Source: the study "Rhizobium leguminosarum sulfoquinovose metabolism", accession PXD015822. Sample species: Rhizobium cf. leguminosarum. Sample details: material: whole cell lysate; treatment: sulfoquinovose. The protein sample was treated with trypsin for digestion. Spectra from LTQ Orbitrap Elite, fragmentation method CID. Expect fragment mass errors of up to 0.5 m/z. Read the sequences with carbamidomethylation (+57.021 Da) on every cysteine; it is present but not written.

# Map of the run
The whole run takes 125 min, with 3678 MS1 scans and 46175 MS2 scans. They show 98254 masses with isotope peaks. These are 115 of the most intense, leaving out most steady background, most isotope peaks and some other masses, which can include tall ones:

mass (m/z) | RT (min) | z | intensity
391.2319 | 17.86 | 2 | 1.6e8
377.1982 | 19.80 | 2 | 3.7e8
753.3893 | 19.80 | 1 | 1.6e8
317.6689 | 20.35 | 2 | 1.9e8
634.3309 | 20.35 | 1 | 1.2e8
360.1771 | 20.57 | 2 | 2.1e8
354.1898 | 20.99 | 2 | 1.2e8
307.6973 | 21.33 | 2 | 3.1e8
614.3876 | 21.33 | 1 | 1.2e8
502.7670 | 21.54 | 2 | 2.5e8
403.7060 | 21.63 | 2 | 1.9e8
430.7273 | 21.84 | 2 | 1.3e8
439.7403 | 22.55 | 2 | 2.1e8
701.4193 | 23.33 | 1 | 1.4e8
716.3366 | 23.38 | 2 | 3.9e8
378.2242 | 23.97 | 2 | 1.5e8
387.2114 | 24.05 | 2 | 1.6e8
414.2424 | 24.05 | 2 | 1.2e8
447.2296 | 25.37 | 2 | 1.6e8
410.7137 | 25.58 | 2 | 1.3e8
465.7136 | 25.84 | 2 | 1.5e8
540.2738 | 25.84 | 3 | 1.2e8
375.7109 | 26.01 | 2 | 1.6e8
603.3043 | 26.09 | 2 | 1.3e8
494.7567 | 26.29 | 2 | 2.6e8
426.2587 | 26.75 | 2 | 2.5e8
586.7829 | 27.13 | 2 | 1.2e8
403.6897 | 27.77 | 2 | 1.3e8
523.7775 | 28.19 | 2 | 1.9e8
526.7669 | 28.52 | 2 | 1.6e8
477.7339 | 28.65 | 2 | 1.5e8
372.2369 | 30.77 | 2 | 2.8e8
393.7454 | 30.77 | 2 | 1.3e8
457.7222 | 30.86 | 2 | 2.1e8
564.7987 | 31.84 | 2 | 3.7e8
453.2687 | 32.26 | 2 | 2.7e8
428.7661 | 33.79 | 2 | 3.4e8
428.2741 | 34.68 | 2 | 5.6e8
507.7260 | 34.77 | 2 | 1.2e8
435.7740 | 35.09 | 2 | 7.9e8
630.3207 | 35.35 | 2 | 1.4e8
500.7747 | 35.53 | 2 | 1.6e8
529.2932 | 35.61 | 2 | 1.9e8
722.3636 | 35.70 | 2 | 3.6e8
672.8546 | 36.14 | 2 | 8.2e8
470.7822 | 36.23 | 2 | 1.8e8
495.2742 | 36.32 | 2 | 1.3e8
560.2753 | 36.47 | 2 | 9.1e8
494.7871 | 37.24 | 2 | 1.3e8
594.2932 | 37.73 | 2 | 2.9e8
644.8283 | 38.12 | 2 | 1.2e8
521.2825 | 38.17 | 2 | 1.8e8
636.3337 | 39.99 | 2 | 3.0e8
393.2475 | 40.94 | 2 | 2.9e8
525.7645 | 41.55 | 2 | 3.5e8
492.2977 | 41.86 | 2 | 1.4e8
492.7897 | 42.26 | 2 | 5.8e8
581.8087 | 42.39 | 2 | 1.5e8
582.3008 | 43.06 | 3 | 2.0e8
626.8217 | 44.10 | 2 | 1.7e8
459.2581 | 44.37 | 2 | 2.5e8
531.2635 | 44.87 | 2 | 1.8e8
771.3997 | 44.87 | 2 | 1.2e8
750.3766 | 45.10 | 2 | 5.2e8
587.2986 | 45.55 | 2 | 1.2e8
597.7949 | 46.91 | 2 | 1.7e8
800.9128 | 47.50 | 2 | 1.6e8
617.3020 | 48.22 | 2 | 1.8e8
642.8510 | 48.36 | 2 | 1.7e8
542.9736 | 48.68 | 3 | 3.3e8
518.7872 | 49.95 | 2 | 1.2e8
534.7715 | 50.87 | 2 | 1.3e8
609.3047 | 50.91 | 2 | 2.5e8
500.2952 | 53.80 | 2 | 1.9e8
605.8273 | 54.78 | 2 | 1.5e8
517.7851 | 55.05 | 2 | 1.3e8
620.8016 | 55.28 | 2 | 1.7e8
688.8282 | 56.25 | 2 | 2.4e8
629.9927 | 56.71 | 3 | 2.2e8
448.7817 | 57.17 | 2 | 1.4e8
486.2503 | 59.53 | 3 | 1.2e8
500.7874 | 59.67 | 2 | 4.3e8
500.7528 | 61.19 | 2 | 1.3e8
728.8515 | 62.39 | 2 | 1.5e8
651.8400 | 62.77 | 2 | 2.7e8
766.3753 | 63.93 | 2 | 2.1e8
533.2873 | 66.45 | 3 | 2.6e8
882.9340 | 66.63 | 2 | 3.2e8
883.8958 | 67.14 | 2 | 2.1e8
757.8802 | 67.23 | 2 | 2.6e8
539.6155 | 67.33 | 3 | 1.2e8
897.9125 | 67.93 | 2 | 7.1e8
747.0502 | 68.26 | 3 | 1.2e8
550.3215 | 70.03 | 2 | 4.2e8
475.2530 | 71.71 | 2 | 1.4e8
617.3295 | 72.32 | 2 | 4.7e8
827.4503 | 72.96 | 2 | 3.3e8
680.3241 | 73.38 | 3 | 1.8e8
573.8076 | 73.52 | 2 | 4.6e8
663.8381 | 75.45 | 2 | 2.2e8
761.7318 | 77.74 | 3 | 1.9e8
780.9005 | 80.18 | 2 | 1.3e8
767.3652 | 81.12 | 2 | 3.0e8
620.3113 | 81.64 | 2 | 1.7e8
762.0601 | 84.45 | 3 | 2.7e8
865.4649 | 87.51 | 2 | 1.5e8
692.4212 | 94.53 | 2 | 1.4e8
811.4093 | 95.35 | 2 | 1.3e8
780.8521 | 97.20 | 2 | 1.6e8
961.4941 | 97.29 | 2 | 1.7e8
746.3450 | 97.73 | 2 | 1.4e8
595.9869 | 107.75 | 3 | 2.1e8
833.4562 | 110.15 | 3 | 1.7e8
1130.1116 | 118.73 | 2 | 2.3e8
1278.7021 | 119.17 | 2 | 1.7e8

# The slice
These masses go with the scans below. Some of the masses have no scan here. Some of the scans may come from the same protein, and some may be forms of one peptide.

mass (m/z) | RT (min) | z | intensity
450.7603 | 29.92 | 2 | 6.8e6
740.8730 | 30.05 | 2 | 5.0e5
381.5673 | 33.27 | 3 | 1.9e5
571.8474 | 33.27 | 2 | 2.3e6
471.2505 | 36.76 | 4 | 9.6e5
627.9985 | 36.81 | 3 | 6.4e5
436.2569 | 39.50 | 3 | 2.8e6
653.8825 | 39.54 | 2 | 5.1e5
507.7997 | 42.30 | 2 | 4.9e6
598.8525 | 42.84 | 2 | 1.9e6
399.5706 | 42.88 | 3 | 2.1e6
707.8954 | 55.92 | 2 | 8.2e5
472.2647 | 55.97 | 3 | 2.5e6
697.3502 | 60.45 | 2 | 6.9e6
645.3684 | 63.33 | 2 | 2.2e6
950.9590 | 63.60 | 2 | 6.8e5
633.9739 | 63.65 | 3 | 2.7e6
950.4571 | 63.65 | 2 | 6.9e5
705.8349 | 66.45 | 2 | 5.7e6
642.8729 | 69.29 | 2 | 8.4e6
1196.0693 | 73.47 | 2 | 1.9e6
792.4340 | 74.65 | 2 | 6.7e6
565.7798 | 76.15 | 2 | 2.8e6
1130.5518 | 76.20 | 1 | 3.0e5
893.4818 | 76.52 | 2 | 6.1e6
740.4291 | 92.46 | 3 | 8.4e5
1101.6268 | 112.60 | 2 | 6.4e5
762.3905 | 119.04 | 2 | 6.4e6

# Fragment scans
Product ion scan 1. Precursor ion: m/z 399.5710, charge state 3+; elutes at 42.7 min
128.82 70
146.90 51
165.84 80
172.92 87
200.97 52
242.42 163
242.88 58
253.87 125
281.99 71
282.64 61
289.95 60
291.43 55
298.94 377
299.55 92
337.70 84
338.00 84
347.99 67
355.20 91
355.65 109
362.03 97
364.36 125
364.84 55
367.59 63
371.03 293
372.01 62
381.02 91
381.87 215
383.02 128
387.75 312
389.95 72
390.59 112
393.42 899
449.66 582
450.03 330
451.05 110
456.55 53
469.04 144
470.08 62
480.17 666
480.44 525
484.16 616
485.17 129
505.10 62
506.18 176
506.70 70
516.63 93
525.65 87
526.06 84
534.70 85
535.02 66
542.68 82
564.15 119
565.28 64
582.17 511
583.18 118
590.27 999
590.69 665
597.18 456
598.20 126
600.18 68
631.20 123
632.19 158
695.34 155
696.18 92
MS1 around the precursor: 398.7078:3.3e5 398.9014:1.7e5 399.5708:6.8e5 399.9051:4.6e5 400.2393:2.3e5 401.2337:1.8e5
Best match: QGITSIIISHK
Posterior probability: 0.99
Protein: ATP-binding cassette domain-containing protein (GR204_16875, A0A6P0B717, Rhizobium leguminosarum)
Identified fragments:
y1: 146.90
b3-NH3: 281.99
b3 or y5++: 298.94
y9+++: 338.00
y6++: 355.65
y3: 371.03
y3 isotope: 372.01
prec-H2O+++: 393.42
y8++: 449.66
y4: 484.16
y4 isotope: 485.17
y9++: 506.18
b10++ or y10-H2O++: 525.65
y10++: 534.70
y5: 597.18
y5 isotope: 598.20
b6: 600.18

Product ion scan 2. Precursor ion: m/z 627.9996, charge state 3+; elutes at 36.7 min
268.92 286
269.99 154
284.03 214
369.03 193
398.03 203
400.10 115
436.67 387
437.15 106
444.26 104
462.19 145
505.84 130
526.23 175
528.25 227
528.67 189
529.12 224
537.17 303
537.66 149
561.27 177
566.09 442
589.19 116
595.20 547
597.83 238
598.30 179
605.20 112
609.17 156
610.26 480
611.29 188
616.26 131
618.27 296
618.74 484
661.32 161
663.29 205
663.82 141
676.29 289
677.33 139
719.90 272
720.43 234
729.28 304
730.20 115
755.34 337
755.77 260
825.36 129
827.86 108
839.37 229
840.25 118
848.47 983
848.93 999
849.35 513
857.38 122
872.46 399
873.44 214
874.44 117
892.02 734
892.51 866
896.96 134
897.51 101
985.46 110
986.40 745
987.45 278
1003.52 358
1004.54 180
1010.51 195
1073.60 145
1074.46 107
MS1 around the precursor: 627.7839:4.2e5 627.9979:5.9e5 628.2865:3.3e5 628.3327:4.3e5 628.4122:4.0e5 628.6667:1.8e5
Best match: VSGEALMHGKPVDVSTVR
Posterior probability: 0.99
Protein: ATP-binding cassette domain-containing protein (GR204_16875, A0A6P0B717, Rhizobium leguminosarum)
Identified fragments:
b5 or y4-H2O: 444.26
y4: 462.19
b10++: 505.84
b16+++: 537.17
y5: 561.27
y16+++: 566.09
y11++: 597.83
b13++: 661.32
y12++: 663.29
y6: 676.29
y6 isotope: 677.33
y13++: 719.90
y14++: 755.34
b8: 825.36
y16++: 848.93
y8: 872.46
y8 isotope: 873.44
y17++: 892.02
b10: 1010.51

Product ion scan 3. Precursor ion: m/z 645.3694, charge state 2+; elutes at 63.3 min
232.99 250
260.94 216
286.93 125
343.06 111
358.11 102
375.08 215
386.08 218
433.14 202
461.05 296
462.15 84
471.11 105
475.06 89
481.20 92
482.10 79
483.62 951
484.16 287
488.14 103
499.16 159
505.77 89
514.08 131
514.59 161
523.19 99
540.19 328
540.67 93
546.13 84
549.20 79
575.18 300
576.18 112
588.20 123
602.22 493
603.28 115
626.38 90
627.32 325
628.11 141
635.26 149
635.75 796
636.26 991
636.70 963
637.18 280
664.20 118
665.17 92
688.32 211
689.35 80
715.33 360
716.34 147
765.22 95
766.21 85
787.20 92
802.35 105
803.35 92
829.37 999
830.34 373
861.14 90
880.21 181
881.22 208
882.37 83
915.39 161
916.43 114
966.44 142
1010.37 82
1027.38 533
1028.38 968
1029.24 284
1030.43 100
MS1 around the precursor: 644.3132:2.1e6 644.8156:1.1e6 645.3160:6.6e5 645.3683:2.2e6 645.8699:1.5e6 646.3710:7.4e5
Best match: (pyro)-QVLHNINITVR
Posterior probability: 0.99
Protein: ATP-binding cassette domain-containing protein (GR204_16875, A0A6P0B717, Rhizobium leguminosarum)
Identified fragments:
y3-NH3 or y6++: 358.11
y3: 375.08
a4: 433.14
b4: 461.05
b4 isotope: 462.15
y8++: 483.62
y4: 488.14
y9++: 540.19
b10-H2O++: 549.20
b5: 575.18
b5 isotope: 576.18
y5: 602.22
y5 isotope: 603.28
prec-H2O++: 636.26
b6: 688.32
b6 isotope: 689.35
y6: 715.33
y6 isotope: 716.34
b7: 802.35
y7: 829.37
y7 isotope: 830.34
b8: 915.39
b8 isotope: 916.43
y8: 966.44

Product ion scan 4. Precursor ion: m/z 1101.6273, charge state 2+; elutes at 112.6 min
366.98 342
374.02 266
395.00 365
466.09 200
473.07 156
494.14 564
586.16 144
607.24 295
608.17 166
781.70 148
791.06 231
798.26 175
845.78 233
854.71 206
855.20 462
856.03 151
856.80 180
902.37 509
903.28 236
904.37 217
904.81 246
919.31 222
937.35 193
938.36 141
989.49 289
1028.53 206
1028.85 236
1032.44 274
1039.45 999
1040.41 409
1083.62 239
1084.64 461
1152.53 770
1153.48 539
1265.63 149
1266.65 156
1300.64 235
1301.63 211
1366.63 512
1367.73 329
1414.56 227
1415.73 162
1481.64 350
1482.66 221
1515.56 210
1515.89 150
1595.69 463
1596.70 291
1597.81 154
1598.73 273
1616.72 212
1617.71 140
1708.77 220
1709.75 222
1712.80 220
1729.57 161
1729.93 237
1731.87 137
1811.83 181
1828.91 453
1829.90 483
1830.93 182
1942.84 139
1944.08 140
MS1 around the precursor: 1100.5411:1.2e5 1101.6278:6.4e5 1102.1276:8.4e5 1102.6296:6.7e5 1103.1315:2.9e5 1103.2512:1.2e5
Best match: (pyro)-QLGLVLNDTILHNTTLVNLK
Posterior probability: 0.99
Protein: ATP-binding cassette domain-containing protein (GR204_16875, A0A6P0B717, Rhizobium leguminosarum)
Identified fragments:
y3: 374.02
b4: 395.00
a5: 466.09
y4: 473.07
b5: 494.14
y5: 586.16
b6: 607.24
y14++: 798.26
y15-H2O++: 845.78
y15++: 855.20
y8: 902.37
y8 isotope: 903.28
b9-H2O: 919.31
b9: 937.35
b9 isotope: 938.36
y18++: 989.49
b19++: 1028.53
b10-H2O: 1032.44
y9: 1039.45
y9 isotope: 1040.41
y10: 1152.53
y10 isotope: 1153.48
y11: 1265.63
b12: 1300.64
b12 isotope: 1301.63
y12: 1366.63
y12 isotope: 1367.73
b13: 1414.56
b13 isotope: 1415.73
y13: 1481.64
y13 isotope: 1482.66
b14: 1515.56
y14: 1595.69
y14 isotope: 1596.70
b15-H2O: 1598.73
b15: 1616.72
b15 isotope: 1617.71
y15: 1708.77
y15 isotope: 1709.75
b16-NH3: 1712.80
b16: 1729.93
b17-NH3: 1811.83
b17: 1828.91
b17 isotope: 1829.90
b18: 1942.84

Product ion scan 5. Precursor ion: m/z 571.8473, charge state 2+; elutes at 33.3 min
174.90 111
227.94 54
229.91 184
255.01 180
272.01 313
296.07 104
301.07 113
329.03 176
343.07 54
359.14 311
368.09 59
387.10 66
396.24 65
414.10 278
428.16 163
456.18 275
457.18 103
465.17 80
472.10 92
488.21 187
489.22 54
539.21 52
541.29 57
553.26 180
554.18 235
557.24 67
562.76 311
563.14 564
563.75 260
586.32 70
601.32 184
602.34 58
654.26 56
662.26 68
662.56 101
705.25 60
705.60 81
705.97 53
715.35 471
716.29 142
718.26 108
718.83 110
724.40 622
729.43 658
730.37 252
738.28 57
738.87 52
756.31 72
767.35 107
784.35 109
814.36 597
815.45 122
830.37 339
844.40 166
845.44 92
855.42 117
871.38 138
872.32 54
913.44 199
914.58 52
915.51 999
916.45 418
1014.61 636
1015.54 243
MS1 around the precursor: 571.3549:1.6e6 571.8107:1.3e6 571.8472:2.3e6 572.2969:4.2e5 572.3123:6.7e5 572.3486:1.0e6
Best match: KVADQITVLR
Posterior probability: 0.99
Protein: ATP-binding cassette domain-containing protein (GR204_16875, A0A6P0B717, Rhizobium leguminosarum)
Identified fragments:
y1: 174.90
b2: 227.94
y5++: 301.07
y3: 387.10
b4-H2O: 396.24
b4: 414.10
y4: 488.21
y4 isotope: 489.22
prec-H2O++: 563.14
y5: 601.32
y5 isotope: 602.34
y6: 729.43
y6 isotope: 730.37
b7-H2O: 738.28
b7: 756.31
y7: 844.40
y7 isotope: 845.44
b8: 855.42
y8: 915.51
y8 isotope: 916.45
y9: 1014.61
y9 isotope: 1015.54

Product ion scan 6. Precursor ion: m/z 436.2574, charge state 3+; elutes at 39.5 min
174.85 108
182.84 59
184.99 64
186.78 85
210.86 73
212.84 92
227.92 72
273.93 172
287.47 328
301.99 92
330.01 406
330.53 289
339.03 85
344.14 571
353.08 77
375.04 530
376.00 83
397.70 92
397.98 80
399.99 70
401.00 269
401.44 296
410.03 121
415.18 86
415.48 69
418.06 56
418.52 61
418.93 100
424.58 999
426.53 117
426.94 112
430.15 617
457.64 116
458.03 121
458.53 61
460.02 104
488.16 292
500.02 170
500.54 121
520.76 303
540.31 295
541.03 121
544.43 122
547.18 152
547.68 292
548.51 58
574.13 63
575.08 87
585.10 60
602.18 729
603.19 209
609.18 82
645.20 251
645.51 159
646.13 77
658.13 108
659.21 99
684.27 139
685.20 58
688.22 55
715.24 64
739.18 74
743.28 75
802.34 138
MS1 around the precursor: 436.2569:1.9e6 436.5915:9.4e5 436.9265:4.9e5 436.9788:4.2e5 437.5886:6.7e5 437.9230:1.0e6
Relative to scan 3, this peptide measures about 17.03 Da heavier. The peaks in common include that scan's y3, y4, y5, y6 and y9++.
Best match: QVLHNINITVR
Posterior probability: 0.99
Protein: ATP-binding cassette domain-containing protein (GR204_16875, A0A6P0B717, Rhizobium leguminosarum)
Identified fragments:
y1: 174.85
b2-NH3: 210.86
b2: 227.92
y2: 273.93
b5-H2O++: 287.47
y5++: 301.99
b6-H2O++: 344.14
b6++: 353.08
y3: 375.04
y3 isotope: 376.00
b7++: 410.03
y7++: 415.18
prec-H2O+++: 430.15
b4-H2O: 460.02
y4: 488.16
y9++: 540.31
b5-H2O: 574.13
y5: 602.18
y5 isotope: 603.19
b6-NH3: 688.22
y6: 715.24

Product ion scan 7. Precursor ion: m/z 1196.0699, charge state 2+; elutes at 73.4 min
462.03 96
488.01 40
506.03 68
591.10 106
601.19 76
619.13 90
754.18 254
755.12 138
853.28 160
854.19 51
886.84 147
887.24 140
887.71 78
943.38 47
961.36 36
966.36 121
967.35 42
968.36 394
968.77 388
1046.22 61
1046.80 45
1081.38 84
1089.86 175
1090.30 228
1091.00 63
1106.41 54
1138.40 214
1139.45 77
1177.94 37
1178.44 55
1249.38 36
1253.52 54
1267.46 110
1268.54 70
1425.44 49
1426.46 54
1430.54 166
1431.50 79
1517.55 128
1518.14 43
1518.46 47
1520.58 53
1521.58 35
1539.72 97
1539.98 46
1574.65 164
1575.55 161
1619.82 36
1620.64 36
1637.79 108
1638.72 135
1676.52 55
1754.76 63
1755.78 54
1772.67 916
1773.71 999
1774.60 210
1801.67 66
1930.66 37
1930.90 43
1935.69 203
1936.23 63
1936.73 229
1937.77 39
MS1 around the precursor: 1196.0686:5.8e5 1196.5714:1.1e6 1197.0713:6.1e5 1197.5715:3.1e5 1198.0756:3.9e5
Best match: VLSGVYPTGSYEGDIVYEGETR
Posterior probability: 0.99
Protein: ATP-binding cassette domain-containing protein (GR204_16875, A0A6P0B717, Rhizobium leguminosarum)
Identified fragments:
y4: 462.03
y5: 591.10
b6-H2O: 601.19
b6: 619.13
y6: 754.18
y6 isotope: 755.12
y7: 853.28
y7 isotope: 854.19
y16++: 886.84
b10-H2O: 943.38
b10: 961.36
y8: 966.36
y8 isotope: 967.35
y17++: 968.36
y9: 1081.38
y20++: 1090.30
b11-H2O: 1106.41
y10: 1138.40
y10 isotope: 1139.45
y11-H2O: 1249.38
b12: 1253.52
y11: 1267.46
y11 isotope: 1268.54
b14: 1425.44
b14 isotope: 1426.46
y12: 1430.54
y12 isotope: 1431.50
y13: 1517.55
b15-H2O: 1520.58
b15-H2O isotope: 1521.58
y14: 1574.65
y14 isotope: 1575.55
b16-H2O: 1619.82
b16-H2O isotope: 1620.64
b16: 1637.79
b16 isotope: 1638.72
y16-H2O: 1754.76
y16-H2O isotope: 1755.78
y16: 1772.67
y16 isotope: 1773.71
y17: 1935.69

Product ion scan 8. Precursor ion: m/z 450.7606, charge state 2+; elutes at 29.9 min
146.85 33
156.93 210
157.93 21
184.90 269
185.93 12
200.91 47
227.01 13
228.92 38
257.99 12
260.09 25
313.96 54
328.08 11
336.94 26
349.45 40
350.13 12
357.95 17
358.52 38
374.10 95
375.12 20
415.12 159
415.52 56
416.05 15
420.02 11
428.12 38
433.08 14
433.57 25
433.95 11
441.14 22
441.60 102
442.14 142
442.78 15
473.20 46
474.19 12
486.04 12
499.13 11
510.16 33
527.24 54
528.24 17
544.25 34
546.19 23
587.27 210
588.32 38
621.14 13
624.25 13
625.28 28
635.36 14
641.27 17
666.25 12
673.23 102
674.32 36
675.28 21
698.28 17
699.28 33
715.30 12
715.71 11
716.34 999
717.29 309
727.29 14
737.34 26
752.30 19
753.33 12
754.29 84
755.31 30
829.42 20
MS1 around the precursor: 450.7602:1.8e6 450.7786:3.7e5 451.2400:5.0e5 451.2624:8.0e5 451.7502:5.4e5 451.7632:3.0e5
Best match: ALENVNLK
Posterior probability: 0.99
Protein: ATP-binding cassette domain-containing protein (GR204_16875, A0A6P0B717, Rhizobium leguminosarum)
Identified fragments:
a2: 156.93
b2: 184.90
y2: 260.09
b3: 313.96
y3: 374.10
y3 isotope: 375.12
y7++: 415.12
b4: 428.12
prec-H2O++: 441.60
y4: 473.20
y4 isotope: 474.19
b5-NH3: 510.16
b5: 527.24
b5 isotope: 528.24
y5: 587.27
y5 isotope: 588.32
y6-NH3: 699.28
y6: 716.34
y6 isotope: 717.29
b7-NH3: 737.34
b7: 754.29
b7 isotope: 755.31
y7: 829.42

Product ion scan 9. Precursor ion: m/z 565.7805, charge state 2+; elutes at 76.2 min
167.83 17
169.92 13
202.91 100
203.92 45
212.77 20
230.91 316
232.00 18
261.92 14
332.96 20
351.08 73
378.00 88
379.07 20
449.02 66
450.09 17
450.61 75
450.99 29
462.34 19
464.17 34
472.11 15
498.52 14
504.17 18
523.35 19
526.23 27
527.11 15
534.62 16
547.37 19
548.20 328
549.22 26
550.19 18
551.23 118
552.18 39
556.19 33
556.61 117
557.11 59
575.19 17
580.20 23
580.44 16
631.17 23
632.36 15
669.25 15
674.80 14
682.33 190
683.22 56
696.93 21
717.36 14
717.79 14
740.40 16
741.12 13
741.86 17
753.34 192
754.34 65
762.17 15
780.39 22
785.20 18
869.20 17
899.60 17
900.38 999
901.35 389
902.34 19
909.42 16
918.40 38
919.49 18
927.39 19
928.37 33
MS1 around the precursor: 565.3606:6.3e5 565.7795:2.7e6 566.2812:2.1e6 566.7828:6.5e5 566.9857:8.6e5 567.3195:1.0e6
Best match: TEFAMSLFGK
Posterior probability: 0.99
Protein: ATP-binding cassette domain-containing protein (GR204_16875, A0A6P0B717, Rhizobium leguminosarum)
Identified fragments:
a2: 202.91
b2: 230.91
y3: 351.08
b3: 378.00
b3 isotope: 379.07
b4: 449.02
b4 isotope: 450.09
y8++: 450.61
y4: 464.17
y5: 551.23
prec-H2O++: 556.61
b5: 580.20
y6: 682.33
y6 isotope: 683.22
y7: 753.34
y7 isotope: 754.34
b7: 780.39
y8: 900.38
y8 isotope: 901.35

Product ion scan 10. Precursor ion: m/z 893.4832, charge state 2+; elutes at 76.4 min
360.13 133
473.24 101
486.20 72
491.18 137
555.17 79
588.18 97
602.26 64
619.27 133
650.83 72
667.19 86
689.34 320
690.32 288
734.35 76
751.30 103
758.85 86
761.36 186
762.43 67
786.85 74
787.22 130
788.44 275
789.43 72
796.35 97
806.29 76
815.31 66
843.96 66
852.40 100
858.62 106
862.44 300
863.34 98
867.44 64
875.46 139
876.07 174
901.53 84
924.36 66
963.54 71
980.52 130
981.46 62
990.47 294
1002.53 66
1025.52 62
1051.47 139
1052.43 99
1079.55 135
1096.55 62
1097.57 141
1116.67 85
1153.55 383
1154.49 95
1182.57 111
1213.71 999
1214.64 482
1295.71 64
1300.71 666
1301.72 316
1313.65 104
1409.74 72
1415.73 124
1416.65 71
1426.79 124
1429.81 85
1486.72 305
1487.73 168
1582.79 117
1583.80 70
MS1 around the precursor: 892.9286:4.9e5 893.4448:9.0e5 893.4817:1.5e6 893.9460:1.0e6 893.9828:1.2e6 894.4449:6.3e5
Best match: VGLSESPNTLVTDIGVGK
Posterior probability: 0.99
Protein: ATP-binding cassette domain-containing protein (GR204_16875, A0A6P0B717, Rhizobium leguminosarum)
Identified fragments:
y4: 360.13
y5: 473.24
b5: 486.20
b6-H2O: 555.17
y6: 588.18
y13++: 650.83
y7: 689.34
y15++: 758.85
y8: 788.44
y8 isotope: 789.43
y16++: 815.31
y17++: 843.96
b9-H2O: 867.44
y9: 901.53
b10-H2O: 980.52
y10: 1002.53
b11-H2O: 1079.55
b11: 1097.57
y11: 1116.67
y12: 1213.71
y12 isotope: 1214.64
b13-H2O: 1295.71
y13: 1300.71
y13 isotope: 1301.72
b13: 1313.65
b14-NH3: 1409.74
b14: 1426.79
y14: 1429.81
b16: 1582.79
b16 isotope: 1583.80

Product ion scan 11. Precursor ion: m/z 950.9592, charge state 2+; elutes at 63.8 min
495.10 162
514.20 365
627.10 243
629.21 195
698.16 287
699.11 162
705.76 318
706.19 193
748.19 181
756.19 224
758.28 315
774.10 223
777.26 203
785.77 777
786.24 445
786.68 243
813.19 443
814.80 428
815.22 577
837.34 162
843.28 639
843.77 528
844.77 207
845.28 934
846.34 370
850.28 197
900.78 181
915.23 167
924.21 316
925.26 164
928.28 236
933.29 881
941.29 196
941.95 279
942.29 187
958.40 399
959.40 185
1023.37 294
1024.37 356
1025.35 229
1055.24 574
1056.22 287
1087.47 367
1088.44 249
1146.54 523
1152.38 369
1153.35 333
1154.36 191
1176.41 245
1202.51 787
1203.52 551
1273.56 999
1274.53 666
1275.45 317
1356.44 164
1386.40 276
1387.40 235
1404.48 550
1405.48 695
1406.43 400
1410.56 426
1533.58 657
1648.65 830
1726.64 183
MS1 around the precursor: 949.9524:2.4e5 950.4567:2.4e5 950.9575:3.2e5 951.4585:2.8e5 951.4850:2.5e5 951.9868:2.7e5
Best match: TLDCHADEISEDIIIR via the M+1 peak
Posterior probability: 0.99
Protein: ATP-binding cassette domain-containing protein (GR204_16875, A0A6P0B717, Rhizobium leguminosarum)
Identified fragments:
y4: 514.20
b5: 627.10
y5: 629.21
b6: 698.16
b6 isotope: 699.11
y12++: 705.76
y6: 758.28
y13++: 785.77
b7: 813.19
y14++: 843.28
y7: 845.28
y7 isotope: 846.34
b8-H2O: 924.21
b8-H2O isotope: 925.26
prec-H2O++: 941.29
y8: 958.40
y8 isotope: 959.40
b9: 1055.24
b9 isotope: 1056.22
y9: 1087.47
y9 isotope: 1088.44
y10: 1202.51
y10 isotope: 1203.52
y11: 1273.56
y11 isotope: 1274.53
b12: 1386.40
b12 isotope: 1387.40
y12: 1410.56

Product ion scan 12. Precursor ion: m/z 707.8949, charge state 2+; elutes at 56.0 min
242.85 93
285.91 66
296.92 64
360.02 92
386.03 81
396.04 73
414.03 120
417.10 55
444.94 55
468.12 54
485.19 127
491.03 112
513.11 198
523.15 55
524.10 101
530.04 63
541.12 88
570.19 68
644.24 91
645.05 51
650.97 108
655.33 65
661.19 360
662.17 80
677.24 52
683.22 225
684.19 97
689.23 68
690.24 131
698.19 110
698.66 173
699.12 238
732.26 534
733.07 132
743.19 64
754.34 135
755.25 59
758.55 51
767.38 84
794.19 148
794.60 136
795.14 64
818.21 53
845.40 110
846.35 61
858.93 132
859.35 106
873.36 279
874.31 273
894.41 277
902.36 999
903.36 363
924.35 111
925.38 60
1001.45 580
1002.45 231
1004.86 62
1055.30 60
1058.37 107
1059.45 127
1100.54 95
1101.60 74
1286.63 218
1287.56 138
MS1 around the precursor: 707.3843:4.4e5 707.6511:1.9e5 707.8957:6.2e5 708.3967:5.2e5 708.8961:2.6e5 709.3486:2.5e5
Best match: KGEVVGIAGLMGAGR
Posterior probability: 0.99
Protein: ATP-binding cassette domain-containing protein (GR204_16875, A0A6P0B717, Rhizobium leguminosarum)
Identified fragments:
b3-H2O: 296.92
y4: 360.02
a4: 386.03
b4-H2O: 396.04
b4: 414.03
a5: 485.19
y5: 491.03
b5: 513.11
b6: 570.19
y7-NH3 or y14++: 644.24
a7: 655.33
y7: 661.19
y7 isotope: 662.17
b7: 683.22
b7 isotope: 684.19
prec-H2O++: 698.66
y8: 732.26
y8 isotope: 733.07
b8: 754.34
b8 isotope: 755.25
y9: 845.40
y9 isotope: 846.35
y10: 902.36
y10 isotope: 903.36
b10: 924.35
b10 isotope: 925.38
y11: 1001.45
y11 isotope: 1002.45
y12: 1100.54
y12 isotope: 1101.60
y14: 1286.63
y14 isotope: 1287.56

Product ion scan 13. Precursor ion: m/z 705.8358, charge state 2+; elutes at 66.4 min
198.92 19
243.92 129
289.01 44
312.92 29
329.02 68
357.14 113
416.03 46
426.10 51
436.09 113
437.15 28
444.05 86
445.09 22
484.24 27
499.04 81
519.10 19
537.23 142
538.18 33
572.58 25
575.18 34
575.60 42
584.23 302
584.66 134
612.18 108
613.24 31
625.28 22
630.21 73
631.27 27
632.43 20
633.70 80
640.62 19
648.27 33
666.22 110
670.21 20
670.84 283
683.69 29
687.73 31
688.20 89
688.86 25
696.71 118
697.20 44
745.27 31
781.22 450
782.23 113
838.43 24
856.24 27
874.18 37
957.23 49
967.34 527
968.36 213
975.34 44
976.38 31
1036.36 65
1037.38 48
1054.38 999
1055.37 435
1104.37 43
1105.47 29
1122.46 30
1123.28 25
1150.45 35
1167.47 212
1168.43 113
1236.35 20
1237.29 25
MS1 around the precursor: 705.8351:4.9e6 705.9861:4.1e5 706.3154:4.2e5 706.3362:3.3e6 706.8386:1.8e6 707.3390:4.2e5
Best match: SGVISWDETFNR
Posterior probability: 0.99
Protein: ATP-binding cassette domain-containing protein (GR204_16875, A0A6P0B717, Rhizobium leguminosarum)
Identified fragments:
b3: 243.92
y2: 289.01
b4: 357.14
b5-H2O: 426.10
y3: 436.09
y3 isotope: 437.15
b5: 444.05
b5 isotope: 445.09
y7++: 484.24
y4-H2O: 519.10
y4: 537.23
y4 isotope: 538.18
y9++: 584.23
b6-H2O: 612.18
b6-H2O isotope: 613.24
b6: 630.21
b6 isotope: 631.27
y10++: 633.70
y5-H2O: 648.27
y5: 666.22
prec-H2O++: 696.71
b7: 745.27
y6: 781.22
y6 isotope: 782.23
b8-H2O: 856.24
b8: 874.18
y7: 967.34
y7 isotope: 968.36
b9: 975.34
b9 isotope: 976.38
y8-H2O: 1036.36
y8: 1054.38
y8 isotope: 1055.37
b10-H2O: 1104.37
b10-H2O isotope: 1105.47
b10: 1122.46
b10 isotope: 1123.28
y9-NH3: 1150.45
y9: 1167.47
y9 isotope: 1168.43
b11: 1236.35

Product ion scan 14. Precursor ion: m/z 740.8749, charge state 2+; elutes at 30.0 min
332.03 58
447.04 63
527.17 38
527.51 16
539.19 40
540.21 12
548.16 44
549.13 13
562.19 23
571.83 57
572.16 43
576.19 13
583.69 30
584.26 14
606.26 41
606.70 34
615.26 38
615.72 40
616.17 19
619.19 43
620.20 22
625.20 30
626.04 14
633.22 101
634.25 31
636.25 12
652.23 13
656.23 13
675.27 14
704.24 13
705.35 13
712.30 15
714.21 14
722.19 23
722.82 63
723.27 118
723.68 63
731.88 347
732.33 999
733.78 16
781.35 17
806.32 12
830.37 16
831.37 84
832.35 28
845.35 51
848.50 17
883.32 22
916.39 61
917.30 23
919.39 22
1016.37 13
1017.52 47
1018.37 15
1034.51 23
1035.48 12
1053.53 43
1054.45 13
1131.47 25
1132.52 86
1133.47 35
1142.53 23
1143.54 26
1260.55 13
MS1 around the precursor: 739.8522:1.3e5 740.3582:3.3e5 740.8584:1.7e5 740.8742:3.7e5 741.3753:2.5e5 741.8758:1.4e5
Best match: QGEIHALVGEN(deam)GAGK
Posterior probability: 0.98
Protein: ATP-binding cassette domain-containing protein (GR204_16875, A0A6P0B717, Rhizobium leguminosarum)
Identified fragments:
y4: 332.03
y5: 447.04
y11++: 527.17
b5-NH3: 548.16
b5-NH3 isotope: 549.13
y12++: 583.69
y7-H2O: 615.26
b6-NH3: 619.19
b6-NH3 isotope: 620.20
y7: 633.22
y7 isotope: 634.25
prec-H2O++: 731.88
b8-NH3: 831.37
b8-NH3 isotope: 832.35
y9: 845.35
y10: 916.39
y10 isotope: 917.30
b10-NH3: 1017.52
b10-NH3 isotope: 1018.37
b10: 1034.51
y11: 1053.53
y11 isotope: 1054.45
b11-H2O: 1131.47
b11-NH3: 1132.52
b11-NH3 isotope: 1133.47

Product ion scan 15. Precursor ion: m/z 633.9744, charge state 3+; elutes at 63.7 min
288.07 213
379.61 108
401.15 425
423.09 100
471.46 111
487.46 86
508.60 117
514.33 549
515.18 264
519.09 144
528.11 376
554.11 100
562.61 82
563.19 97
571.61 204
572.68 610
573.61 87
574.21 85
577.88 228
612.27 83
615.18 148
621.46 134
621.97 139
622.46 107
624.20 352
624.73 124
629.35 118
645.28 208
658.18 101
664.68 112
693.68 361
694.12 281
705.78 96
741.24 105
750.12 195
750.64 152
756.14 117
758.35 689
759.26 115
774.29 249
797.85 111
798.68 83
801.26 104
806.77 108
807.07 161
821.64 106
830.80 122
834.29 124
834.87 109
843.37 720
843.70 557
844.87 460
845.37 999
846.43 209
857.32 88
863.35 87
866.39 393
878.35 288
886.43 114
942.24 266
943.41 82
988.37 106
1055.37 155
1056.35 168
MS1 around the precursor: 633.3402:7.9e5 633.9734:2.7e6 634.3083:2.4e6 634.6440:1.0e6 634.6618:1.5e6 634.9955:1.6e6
Best match: TLDCHADEISEDIIIR
Posterior probability: 0.99
Protein: ATP-binding cassette domain-containing protein (GR204_16875, A0A6P0B717, Rhizobium leguminosarum)
Identified fragments:
y2: 288.07
y6++: 379.61
y3: 401.15
y4: 514.33
b9++: 528.11
b10-H2O++ or y14+++: 562.61
b10++: 571.61
y5-NH3: 612.27
y5: 629.35
b12++: 693.68
y12++: 705.78
b13-H2O++ or y6-NH3: 741.24
y6: 758.35
y6 isotope: 759.26
b14++: 806.77
y14++: 843.37
y7: 845.37
y7 isotope: 846.43
b15++: 863.35
b8: 942.24
b8 isotope: 943.41
b9: 1055.37

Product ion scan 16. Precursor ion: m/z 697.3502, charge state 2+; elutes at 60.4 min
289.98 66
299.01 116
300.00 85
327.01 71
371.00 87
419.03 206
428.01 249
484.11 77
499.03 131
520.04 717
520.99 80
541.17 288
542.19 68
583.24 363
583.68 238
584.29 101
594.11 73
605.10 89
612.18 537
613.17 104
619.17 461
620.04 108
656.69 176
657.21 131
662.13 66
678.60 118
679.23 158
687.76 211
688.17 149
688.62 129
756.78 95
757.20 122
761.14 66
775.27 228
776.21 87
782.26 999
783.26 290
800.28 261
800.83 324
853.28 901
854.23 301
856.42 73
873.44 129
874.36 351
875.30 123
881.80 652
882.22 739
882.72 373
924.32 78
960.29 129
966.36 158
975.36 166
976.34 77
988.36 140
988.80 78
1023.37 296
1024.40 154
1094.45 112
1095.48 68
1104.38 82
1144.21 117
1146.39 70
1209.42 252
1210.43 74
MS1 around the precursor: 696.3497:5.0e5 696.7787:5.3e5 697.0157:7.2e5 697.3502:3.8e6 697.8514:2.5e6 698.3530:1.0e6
Best match: AIDAGLAYVTEDR
Posterior probability: 0.99
Protein: ATP-binding cassette domain-containing protein (GR204_16875, A0A6P0B717, Rhizobium leguminosarum)
Identified fragments:
y2: 289.98
b3: 300.00
b4: 371.00
y3: 419.03
b5: 428.01
y8++: 484.11
y4: 520.04
y4 isotope: 520.99
b6: 541.17
b6 isotope: 542.19
b7-H2O: 594.11
y11++: 605.10
b7: 612.18
b7 isotope: 613.17
y5: 619.17
y5 isotope: 620.04
prec-H2O++: 688.17
b8-H2O: 757.20
b8: 775.27
b8 isotope: 776.21
y6: 782.26
y6 isotope: 783.26
y7: 853.28
y7 isotope: 854.23
b9-H2O: 856.42
b9: 874.36
b9 isotope: 875.30
y8: 966.36
b10: 975.36
b10 isotope: 976.34
y9: 1023.37
y9 isotope: 1024.40
y10: 1094.45
y10 isotope: 1095.48
b11: 1104.38
y11: 1209.42
y11 isotope: 1210.43

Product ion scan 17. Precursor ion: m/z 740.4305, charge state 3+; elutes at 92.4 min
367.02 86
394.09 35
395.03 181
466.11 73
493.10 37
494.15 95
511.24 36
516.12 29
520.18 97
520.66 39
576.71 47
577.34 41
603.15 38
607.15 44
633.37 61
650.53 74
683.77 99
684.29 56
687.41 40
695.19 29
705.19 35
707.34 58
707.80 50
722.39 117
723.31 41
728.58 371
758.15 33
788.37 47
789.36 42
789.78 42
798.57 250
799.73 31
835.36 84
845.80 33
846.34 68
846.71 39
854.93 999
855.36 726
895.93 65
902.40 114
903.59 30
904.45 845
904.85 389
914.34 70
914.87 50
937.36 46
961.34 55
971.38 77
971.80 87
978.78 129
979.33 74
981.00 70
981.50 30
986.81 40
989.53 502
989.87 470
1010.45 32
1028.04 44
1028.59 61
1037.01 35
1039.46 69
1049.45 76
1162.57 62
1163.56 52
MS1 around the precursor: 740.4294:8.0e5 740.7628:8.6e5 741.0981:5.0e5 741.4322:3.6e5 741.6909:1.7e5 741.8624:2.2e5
Compared with scan 4, the neutral mass is about 17.03 Da heavier. The peaks in common include scan 4's y8, y9, y14++, y15++ and y18++. Moved by the same mass: that scan's b5 to 511.24.
Best match: QLGLVLNDTILHNTTLVNLK
Posterior probability: 0.99
Protein: ATP-binding cassette domain-containing protein (GR204_16875, A0A6P0B717, Rhizobium leguminosarum)
Identified fragments:
y7++: 395.03
b5-NH3: 494.15
b5: 511.24
y9++: 520.18
y11++: 633.37
y12++: 683.77
y6: 687.41
y7: 788.37
y14++: 798.57
b8-H2O: 835.36
y15++: 854.93
y8: 902.40
y8 isotope: 903.59
y16++: 904.45
b18-H2O++: 971.80
y18++: 989.53
y9: 1039.46

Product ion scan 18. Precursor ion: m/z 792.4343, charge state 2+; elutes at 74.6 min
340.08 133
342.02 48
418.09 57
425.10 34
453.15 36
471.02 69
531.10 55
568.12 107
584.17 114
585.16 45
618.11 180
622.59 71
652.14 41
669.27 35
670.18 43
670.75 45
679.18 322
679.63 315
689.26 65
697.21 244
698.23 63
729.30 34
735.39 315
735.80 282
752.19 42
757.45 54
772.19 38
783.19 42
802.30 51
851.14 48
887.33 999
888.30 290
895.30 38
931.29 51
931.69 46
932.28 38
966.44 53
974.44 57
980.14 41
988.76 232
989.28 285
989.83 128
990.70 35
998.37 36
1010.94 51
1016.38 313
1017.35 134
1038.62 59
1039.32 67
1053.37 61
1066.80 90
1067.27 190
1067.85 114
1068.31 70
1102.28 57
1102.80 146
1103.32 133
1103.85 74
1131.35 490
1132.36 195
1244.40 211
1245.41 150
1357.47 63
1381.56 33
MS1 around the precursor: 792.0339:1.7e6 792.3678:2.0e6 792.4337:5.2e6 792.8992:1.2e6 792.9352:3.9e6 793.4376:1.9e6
Best match: LLILDEPTASLNER
Posterior probability: 0.99
Protein: ATP-binding cassette domain-containing protein (GR204_16875, A0A6P0B717, Rhizobium leguminosarum)
Identified fragments:
b3: 340.08
y3: 418.09
a4: 425.10
b4: 453.15
y4: 531.10
b5: 568.12
y5: 618.11
y11++: 622.59
a6: 669.27
y12++: 679.63
y6: 689.26
b6: 697.21
b6 isotope: 698.23
y13++: 735.80
y7-H2O: 772.19
y8: 887.33
y8 isotope: 888.30
b8: 895.30
b9: 966.44
y9-H2O: 998.37
y9: 1016.38
y9 isotope: 1017.35
b10: 1053.37
y10: 1131.35
y10 isotope: 1132.36
y11: 1244.40
y11 isotope: 1245.41
y12: 1357.47
a13: 1381.56

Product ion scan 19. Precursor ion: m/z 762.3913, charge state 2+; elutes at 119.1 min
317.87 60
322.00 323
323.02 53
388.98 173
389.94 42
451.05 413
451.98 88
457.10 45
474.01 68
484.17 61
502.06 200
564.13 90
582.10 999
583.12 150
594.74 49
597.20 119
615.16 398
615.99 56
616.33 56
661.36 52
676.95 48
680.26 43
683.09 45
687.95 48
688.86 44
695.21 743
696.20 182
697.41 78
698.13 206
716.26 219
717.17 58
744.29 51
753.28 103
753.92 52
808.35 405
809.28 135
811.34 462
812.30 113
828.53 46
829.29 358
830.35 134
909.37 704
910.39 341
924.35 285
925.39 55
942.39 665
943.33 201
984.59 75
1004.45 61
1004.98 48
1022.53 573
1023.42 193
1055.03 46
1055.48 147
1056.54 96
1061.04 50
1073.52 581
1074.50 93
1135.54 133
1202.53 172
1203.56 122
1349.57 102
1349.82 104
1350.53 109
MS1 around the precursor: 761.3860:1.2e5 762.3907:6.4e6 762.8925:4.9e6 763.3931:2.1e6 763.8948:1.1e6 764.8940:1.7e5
Best match: DSDALLTLLMEFR
Posterior probability: 0.99
Protein: ATP-binding cassette domain-containing protein (GR204_16875, A0A6P0B717, Rhizobium leguminosarum)
Identified fragments:
b3: 317.87
y2: 322.00
b4: 388.98
b4 isotope: 389.94
y3: 451.05
y3 isotope: 451.98
a5: 474.01
b5-H2O: 484.17
b5: 502.06
y4-H2O: 564.13
y4: 582.10
y4 isotope: 583.12
y10-H2O++: 594.74
b6-H2O: 597.20
b6: 615.16
b6 isotope: 615.99
y11++: 661.36
y5: 695.21
y5 isotope: 696.20
b7-H2O: 698.13
b7: 716.26
b7 isotope: 717.17
prec-H2O++: 753.28
y6: 808.35
y6 isotope: 809.28
b8-H2O: 811.34
b8-H2O isotope: 812.30
b8: 829.29
b8 isotope: 830.35
y7: 909.37
y7 isotope: 910.39
b9-H2O: 924.35
b9: 942.39
b9 isotope: 943.33
y8-H2O: 1004.45
y8: 1022.53
y8 isotope: 1023.42
b10-H2O: 1055.48
b10-H2O isotope: 1056.54
b10: 1073.52
b10 isotope: 1074.50
y9: 1135.54
b11: 1202.53
b11 isotope: 1203.56
b12: 1349.57

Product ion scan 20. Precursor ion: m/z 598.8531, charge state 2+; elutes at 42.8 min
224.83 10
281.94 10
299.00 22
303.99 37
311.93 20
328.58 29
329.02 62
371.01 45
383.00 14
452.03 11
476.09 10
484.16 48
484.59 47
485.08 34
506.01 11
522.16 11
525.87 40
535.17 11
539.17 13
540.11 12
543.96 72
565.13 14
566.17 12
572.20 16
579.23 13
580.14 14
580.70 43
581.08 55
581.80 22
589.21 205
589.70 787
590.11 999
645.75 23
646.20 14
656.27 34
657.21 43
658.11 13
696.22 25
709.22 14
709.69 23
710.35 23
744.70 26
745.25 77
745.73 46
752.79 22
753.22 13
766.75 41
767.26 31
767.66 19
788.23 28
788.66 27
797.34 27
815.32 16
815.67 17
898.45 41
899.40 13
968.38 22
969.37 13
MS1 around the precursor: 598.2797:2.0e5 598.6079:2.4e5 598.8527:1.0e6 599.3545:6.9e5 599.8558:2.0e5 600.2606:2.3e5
Best match: QGITSIIISHK
Posterior probability: 0.99
Protein: ATP-binding cassette domain-containing protein (GR204_16875, A0A6P0B717, Rhizobium leguminosarum)
Identified fragments:
y3: 371.01
y4: 484.16
prec-H2O++: 590.11
b7-NH3: 696.22
y6: 710.35
y7: 797.34
y8: 898.45
y8 isotope: 899.40

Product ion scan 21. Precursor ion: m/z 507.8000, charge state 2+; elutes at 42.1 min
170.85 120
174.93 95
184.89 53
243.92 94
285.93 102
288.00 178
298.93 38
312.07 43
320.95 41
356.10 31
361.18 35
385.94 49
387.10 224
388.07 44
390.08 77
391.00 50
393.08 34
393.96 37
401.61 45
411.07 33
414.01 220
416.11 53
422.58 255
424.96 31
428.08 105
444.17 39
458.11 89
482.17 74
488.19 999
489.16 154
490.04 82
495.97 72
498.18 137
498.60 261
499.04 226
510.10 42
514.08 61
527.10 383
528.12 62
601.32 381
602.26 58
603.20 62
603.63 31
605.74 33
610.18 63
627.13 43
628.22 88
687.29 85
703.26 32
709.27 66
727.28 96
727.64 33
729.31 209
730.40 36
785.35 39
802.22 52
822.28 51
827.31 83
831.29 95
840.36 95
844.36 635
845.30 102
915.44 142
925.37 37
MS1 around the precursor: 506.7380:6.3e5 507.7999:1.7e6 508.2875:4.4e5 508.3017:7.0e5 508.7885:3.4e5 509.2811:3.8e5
Against scan 5, the neutral mass is about 128.09 Da lighter. Shared peaks include scan 5's y1, y3, y4, y5, y6, y7 and y8. Shifted by that mass: scan 5's b4 to 285.93 (b3 here), b7 to 628.22 (b6 here), b8 to 727.28 (b7 here).
Best match: VADQITVLR
Posterior probability: 0.99
Protein: ATP-binding cassette domain-containing protein (GR204_16875, A0A6P0B717, Rhizobium leguminosarum)
Identified fragments:
b2: 170.85
y1: 174.93
b3: 285.93
y2: 288.00
y3: 387.10
y3 isotope: 388.07
b4: 414.01
y7++: 422.58
y8++: 458.11
y4: 488.19
y4 isotope: 489.16
prec-H2O++: 498.60
b5-NH3: 510.10
b5: 527.10
b5 isotope: 528.12
y5: 601.32
y5 isotope: 602.26
b6-H2O: 610.18
b6: 628.22
b7-H2O: 709.27
b7: 727.28
y6: 729.31
y6 isotope: 730.40
b8-H2O: 822.28
y7-NH3: 827.31
b8: 840.36
y7: 844.36
y7 isotope: 845.30
y8: 915.44

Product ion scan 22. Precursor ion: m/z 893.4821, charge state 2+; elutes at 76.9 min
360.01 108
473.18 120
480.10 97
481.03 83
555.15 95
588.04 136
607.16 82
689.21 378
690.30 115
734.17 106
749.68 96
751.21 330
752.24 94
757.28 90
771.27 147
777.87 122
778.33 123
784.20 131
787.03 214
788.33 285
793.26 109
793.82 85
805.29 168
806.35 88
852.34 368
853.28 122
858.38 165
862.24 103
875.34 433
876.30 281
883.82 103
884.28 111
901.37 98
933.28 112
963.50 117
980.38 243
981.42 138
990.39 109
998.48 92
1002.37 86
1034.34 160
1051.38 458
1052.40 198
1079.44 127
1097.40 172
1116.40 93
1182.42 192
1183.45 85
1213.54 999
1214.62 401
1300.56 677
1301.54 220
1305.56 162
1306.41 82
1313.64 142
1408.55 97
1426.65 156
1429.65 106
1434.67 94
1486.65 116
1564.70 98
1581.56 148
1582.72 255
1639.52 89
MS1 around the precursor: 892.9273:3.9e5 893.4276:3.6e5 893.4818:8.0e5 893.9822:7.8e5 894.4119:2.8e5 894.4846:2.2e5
The same precursor as scan 10. Recurring here: that scan's y7, y8, y9, y10, y11, y12, y13 and y14.
Best match: VGLSESPNTLVTDIGVGK
Posterior probability: 0.99
Protein: ATP-binding cassette domain-containing protein (GR204_16875, A0A6P0B717, Rhizobium leguminosarum)
Identified fragments:
y4: 360.01
y5: 473.18
b6-H2O: 555.15
y12++: 607.16
y7: 689.21
y7 isotope: 690.30
y8-NH3: 771.27
b8: 784.20
y8: 788.33
prec-H2O++: 884.28
y9: 901.37
b10-H2O: 980.38
b10-H2O isotope: 981.42
b10: 998.48
y10: 1002.37
b11-H2O: 1079.44
b11: 1097.40
y11: 1116.40
y12: 1213.54
y12 isotope: 1214.62
y13: 1300.56
y13 isotope: 1301.54
b13: 1313.64
b14-H2O: 1408.55
b14: 1426.65
y14: 1429.65
b16-H2O: 1564.70
b16: 1582.72

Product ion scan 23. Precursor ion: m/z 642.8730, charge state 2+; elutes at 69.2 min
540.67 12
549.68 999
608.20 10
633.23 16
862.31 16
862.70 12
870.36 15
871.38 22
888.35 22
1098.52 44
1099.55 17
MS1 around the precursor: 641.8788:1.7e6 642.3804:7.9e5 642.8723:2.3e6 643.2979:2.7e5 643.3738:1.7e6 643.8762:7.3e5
Best match: SVPIGETILEVK
Posterior probability: 0.60
Protein: ATP-binding cassette domain-containing protein (GR204_16875, A0A6P0B717, Rhizobium leguminosarum), if the peptide is right
Identified fragments:
y10++: 549.68
y8-NH3: 871.38
y8: 888.35
y10: 1098.52
y10 isotope: 1099.55

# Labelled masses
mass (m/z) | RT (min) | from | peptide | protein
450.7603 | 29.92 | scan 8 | ALENVNLK | ATP-binding cassette domain-containing protein (A0A6P0B717)
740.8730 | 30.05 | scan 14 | QGEIHALVGEN(deam)GAGK | ATP-binding cassette domain-containing protein (A0A6P0B717)
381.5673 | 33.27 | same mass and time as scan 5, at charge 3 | KVADQITVLR | ATP-binding cassette domain-containing protein (A0A6P0B717)
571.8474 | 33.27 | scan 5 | KVADQITVLR | ATP-binding cassette domain-containing protein (A0A6P0B717)
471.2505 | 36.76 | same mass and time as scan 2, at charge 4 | VSGEALMHGKPVDVSTVR | ATP-binding cassette domain-containing protein (A0A6P0B717)
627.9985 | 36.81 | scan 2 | VSGEALMHGKPVDVSTVR | ATP-binding cassette domain-containing protein (A0A6P0B717)
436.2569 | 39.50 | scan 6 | QVLHNINITVR | ATP-binding cassette domain-containing protein (A0A6P0B717)
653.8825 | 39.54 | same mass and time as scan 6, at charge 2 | QVLHNINITVR | ATP-binding cassette domain-containing protein (A0A6P0B717)
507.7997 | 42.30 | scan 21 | VADQITVLR | ATP-binding cassette domain-containing protein (A0A6P0B717)
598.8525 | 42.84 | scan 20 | QGITSIIISHK | ATP-binding cassette domain-containing protein (A0A6P0B717)
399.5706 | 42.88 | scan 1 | QGITSIIISHK | ATP-binding cassette domain-containing protein (A0A6P0B717)
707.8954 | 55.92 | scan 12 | KGEVVGIAGLMGAGR | ATP-binding cassette domain-containing protein (A0A6P0B717)
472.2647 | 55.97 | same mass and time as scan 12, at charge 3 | KGEVVGIAGLMGAGR | ATP-binding cassette domain-containing protein (A0A6P0B717)
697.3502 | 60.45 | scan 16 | AIDAGLAYVTEDR | ATP-binding cassette domain-containing protein (A0A6P0B717)
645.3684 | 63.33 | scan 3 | (pyro)-QVLHNINITVR | ATP-binding cassette domain-containing protein (A0A6P0B717)
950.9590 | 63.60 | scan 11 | TLDCHADEISEDIIIR via the M+1 peak | ATP-binding cassette domain-containing protein (A0A6P0B717)
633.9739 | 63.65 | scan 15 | TLDCHADEISEDIIIR | ATP-binding cassette domain-containing protein (A0A6P0B717)
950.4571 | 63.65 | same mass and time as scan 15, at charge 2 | TLDCHADEISEDIIIR | ATP-binding cassette domain-containing protein (A0A6P0B717)
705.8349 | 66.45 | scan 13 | SGVISWDETFNR | ATP-binding cassette domain-containing protein (A0A6P0B717)
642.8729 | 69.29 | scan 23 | SVPIGETILEVK (uncertain) | ATP-binding cassette domain-containing protein (A0A6P0B717), if the peptide is right
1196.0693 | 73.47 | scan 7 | VLSGVYPTGSYEGDIVYEGETR | ATP-binding cassette domain-containing protein (A0A6P0B717)
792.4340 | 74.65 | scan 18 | LLILDEPTASLNER | ATP-binding cassette domain-containing protein (A0A6P0B717)
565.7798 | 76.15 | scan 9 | TEFAMSLFGK | ATP-binding cassette domain-containing protein (A0A6P0B717)
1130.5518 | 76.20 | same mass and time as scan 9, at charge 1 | TEFAMSLFGK | ATP-binding cassette domain-containing protein (A0A6P0B717)
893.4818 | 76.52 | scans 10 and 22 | VGLSESPNTLVTDIGVGK | ATP-binding cassette domain-containing protein (A0A6P0B717)
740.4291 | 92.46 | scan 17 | QLGLVLNDTILHNTTLVNLK | ATP-binding cassette domain-containing protein (A0A6P0B717)
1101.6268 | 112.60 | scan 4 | (pyro)-QLGLVLNDTILHNTTLVNLK | ATP-binding cassette domain-containing protein (A0A6P0B717)
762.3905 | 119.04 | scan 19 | DSDALLTLLMEFR | ATP-binding cassette domain-containing protein (A0A6P0B717)

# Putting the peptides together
- Scans 1, 2, 3, 4, 5, 6, 7, 8, 9, 10, 11, 12, 13, 14, 15, 16, 17, 18, 19, 20, 21 and 22: 17 peptides of ATP-binding cassette domain-containing protein (GR204_16875, A0A6P0B717, Rhizobium leguminosarum). These scans cover residues 20-27, 30-44, 50-71, 112-123, 131-148, 164-190, 192-202, 208-217, 224-239, 278-313, 319-336, 338-350 and 352-371 of its 512 residues. Scan 23 may belong here too.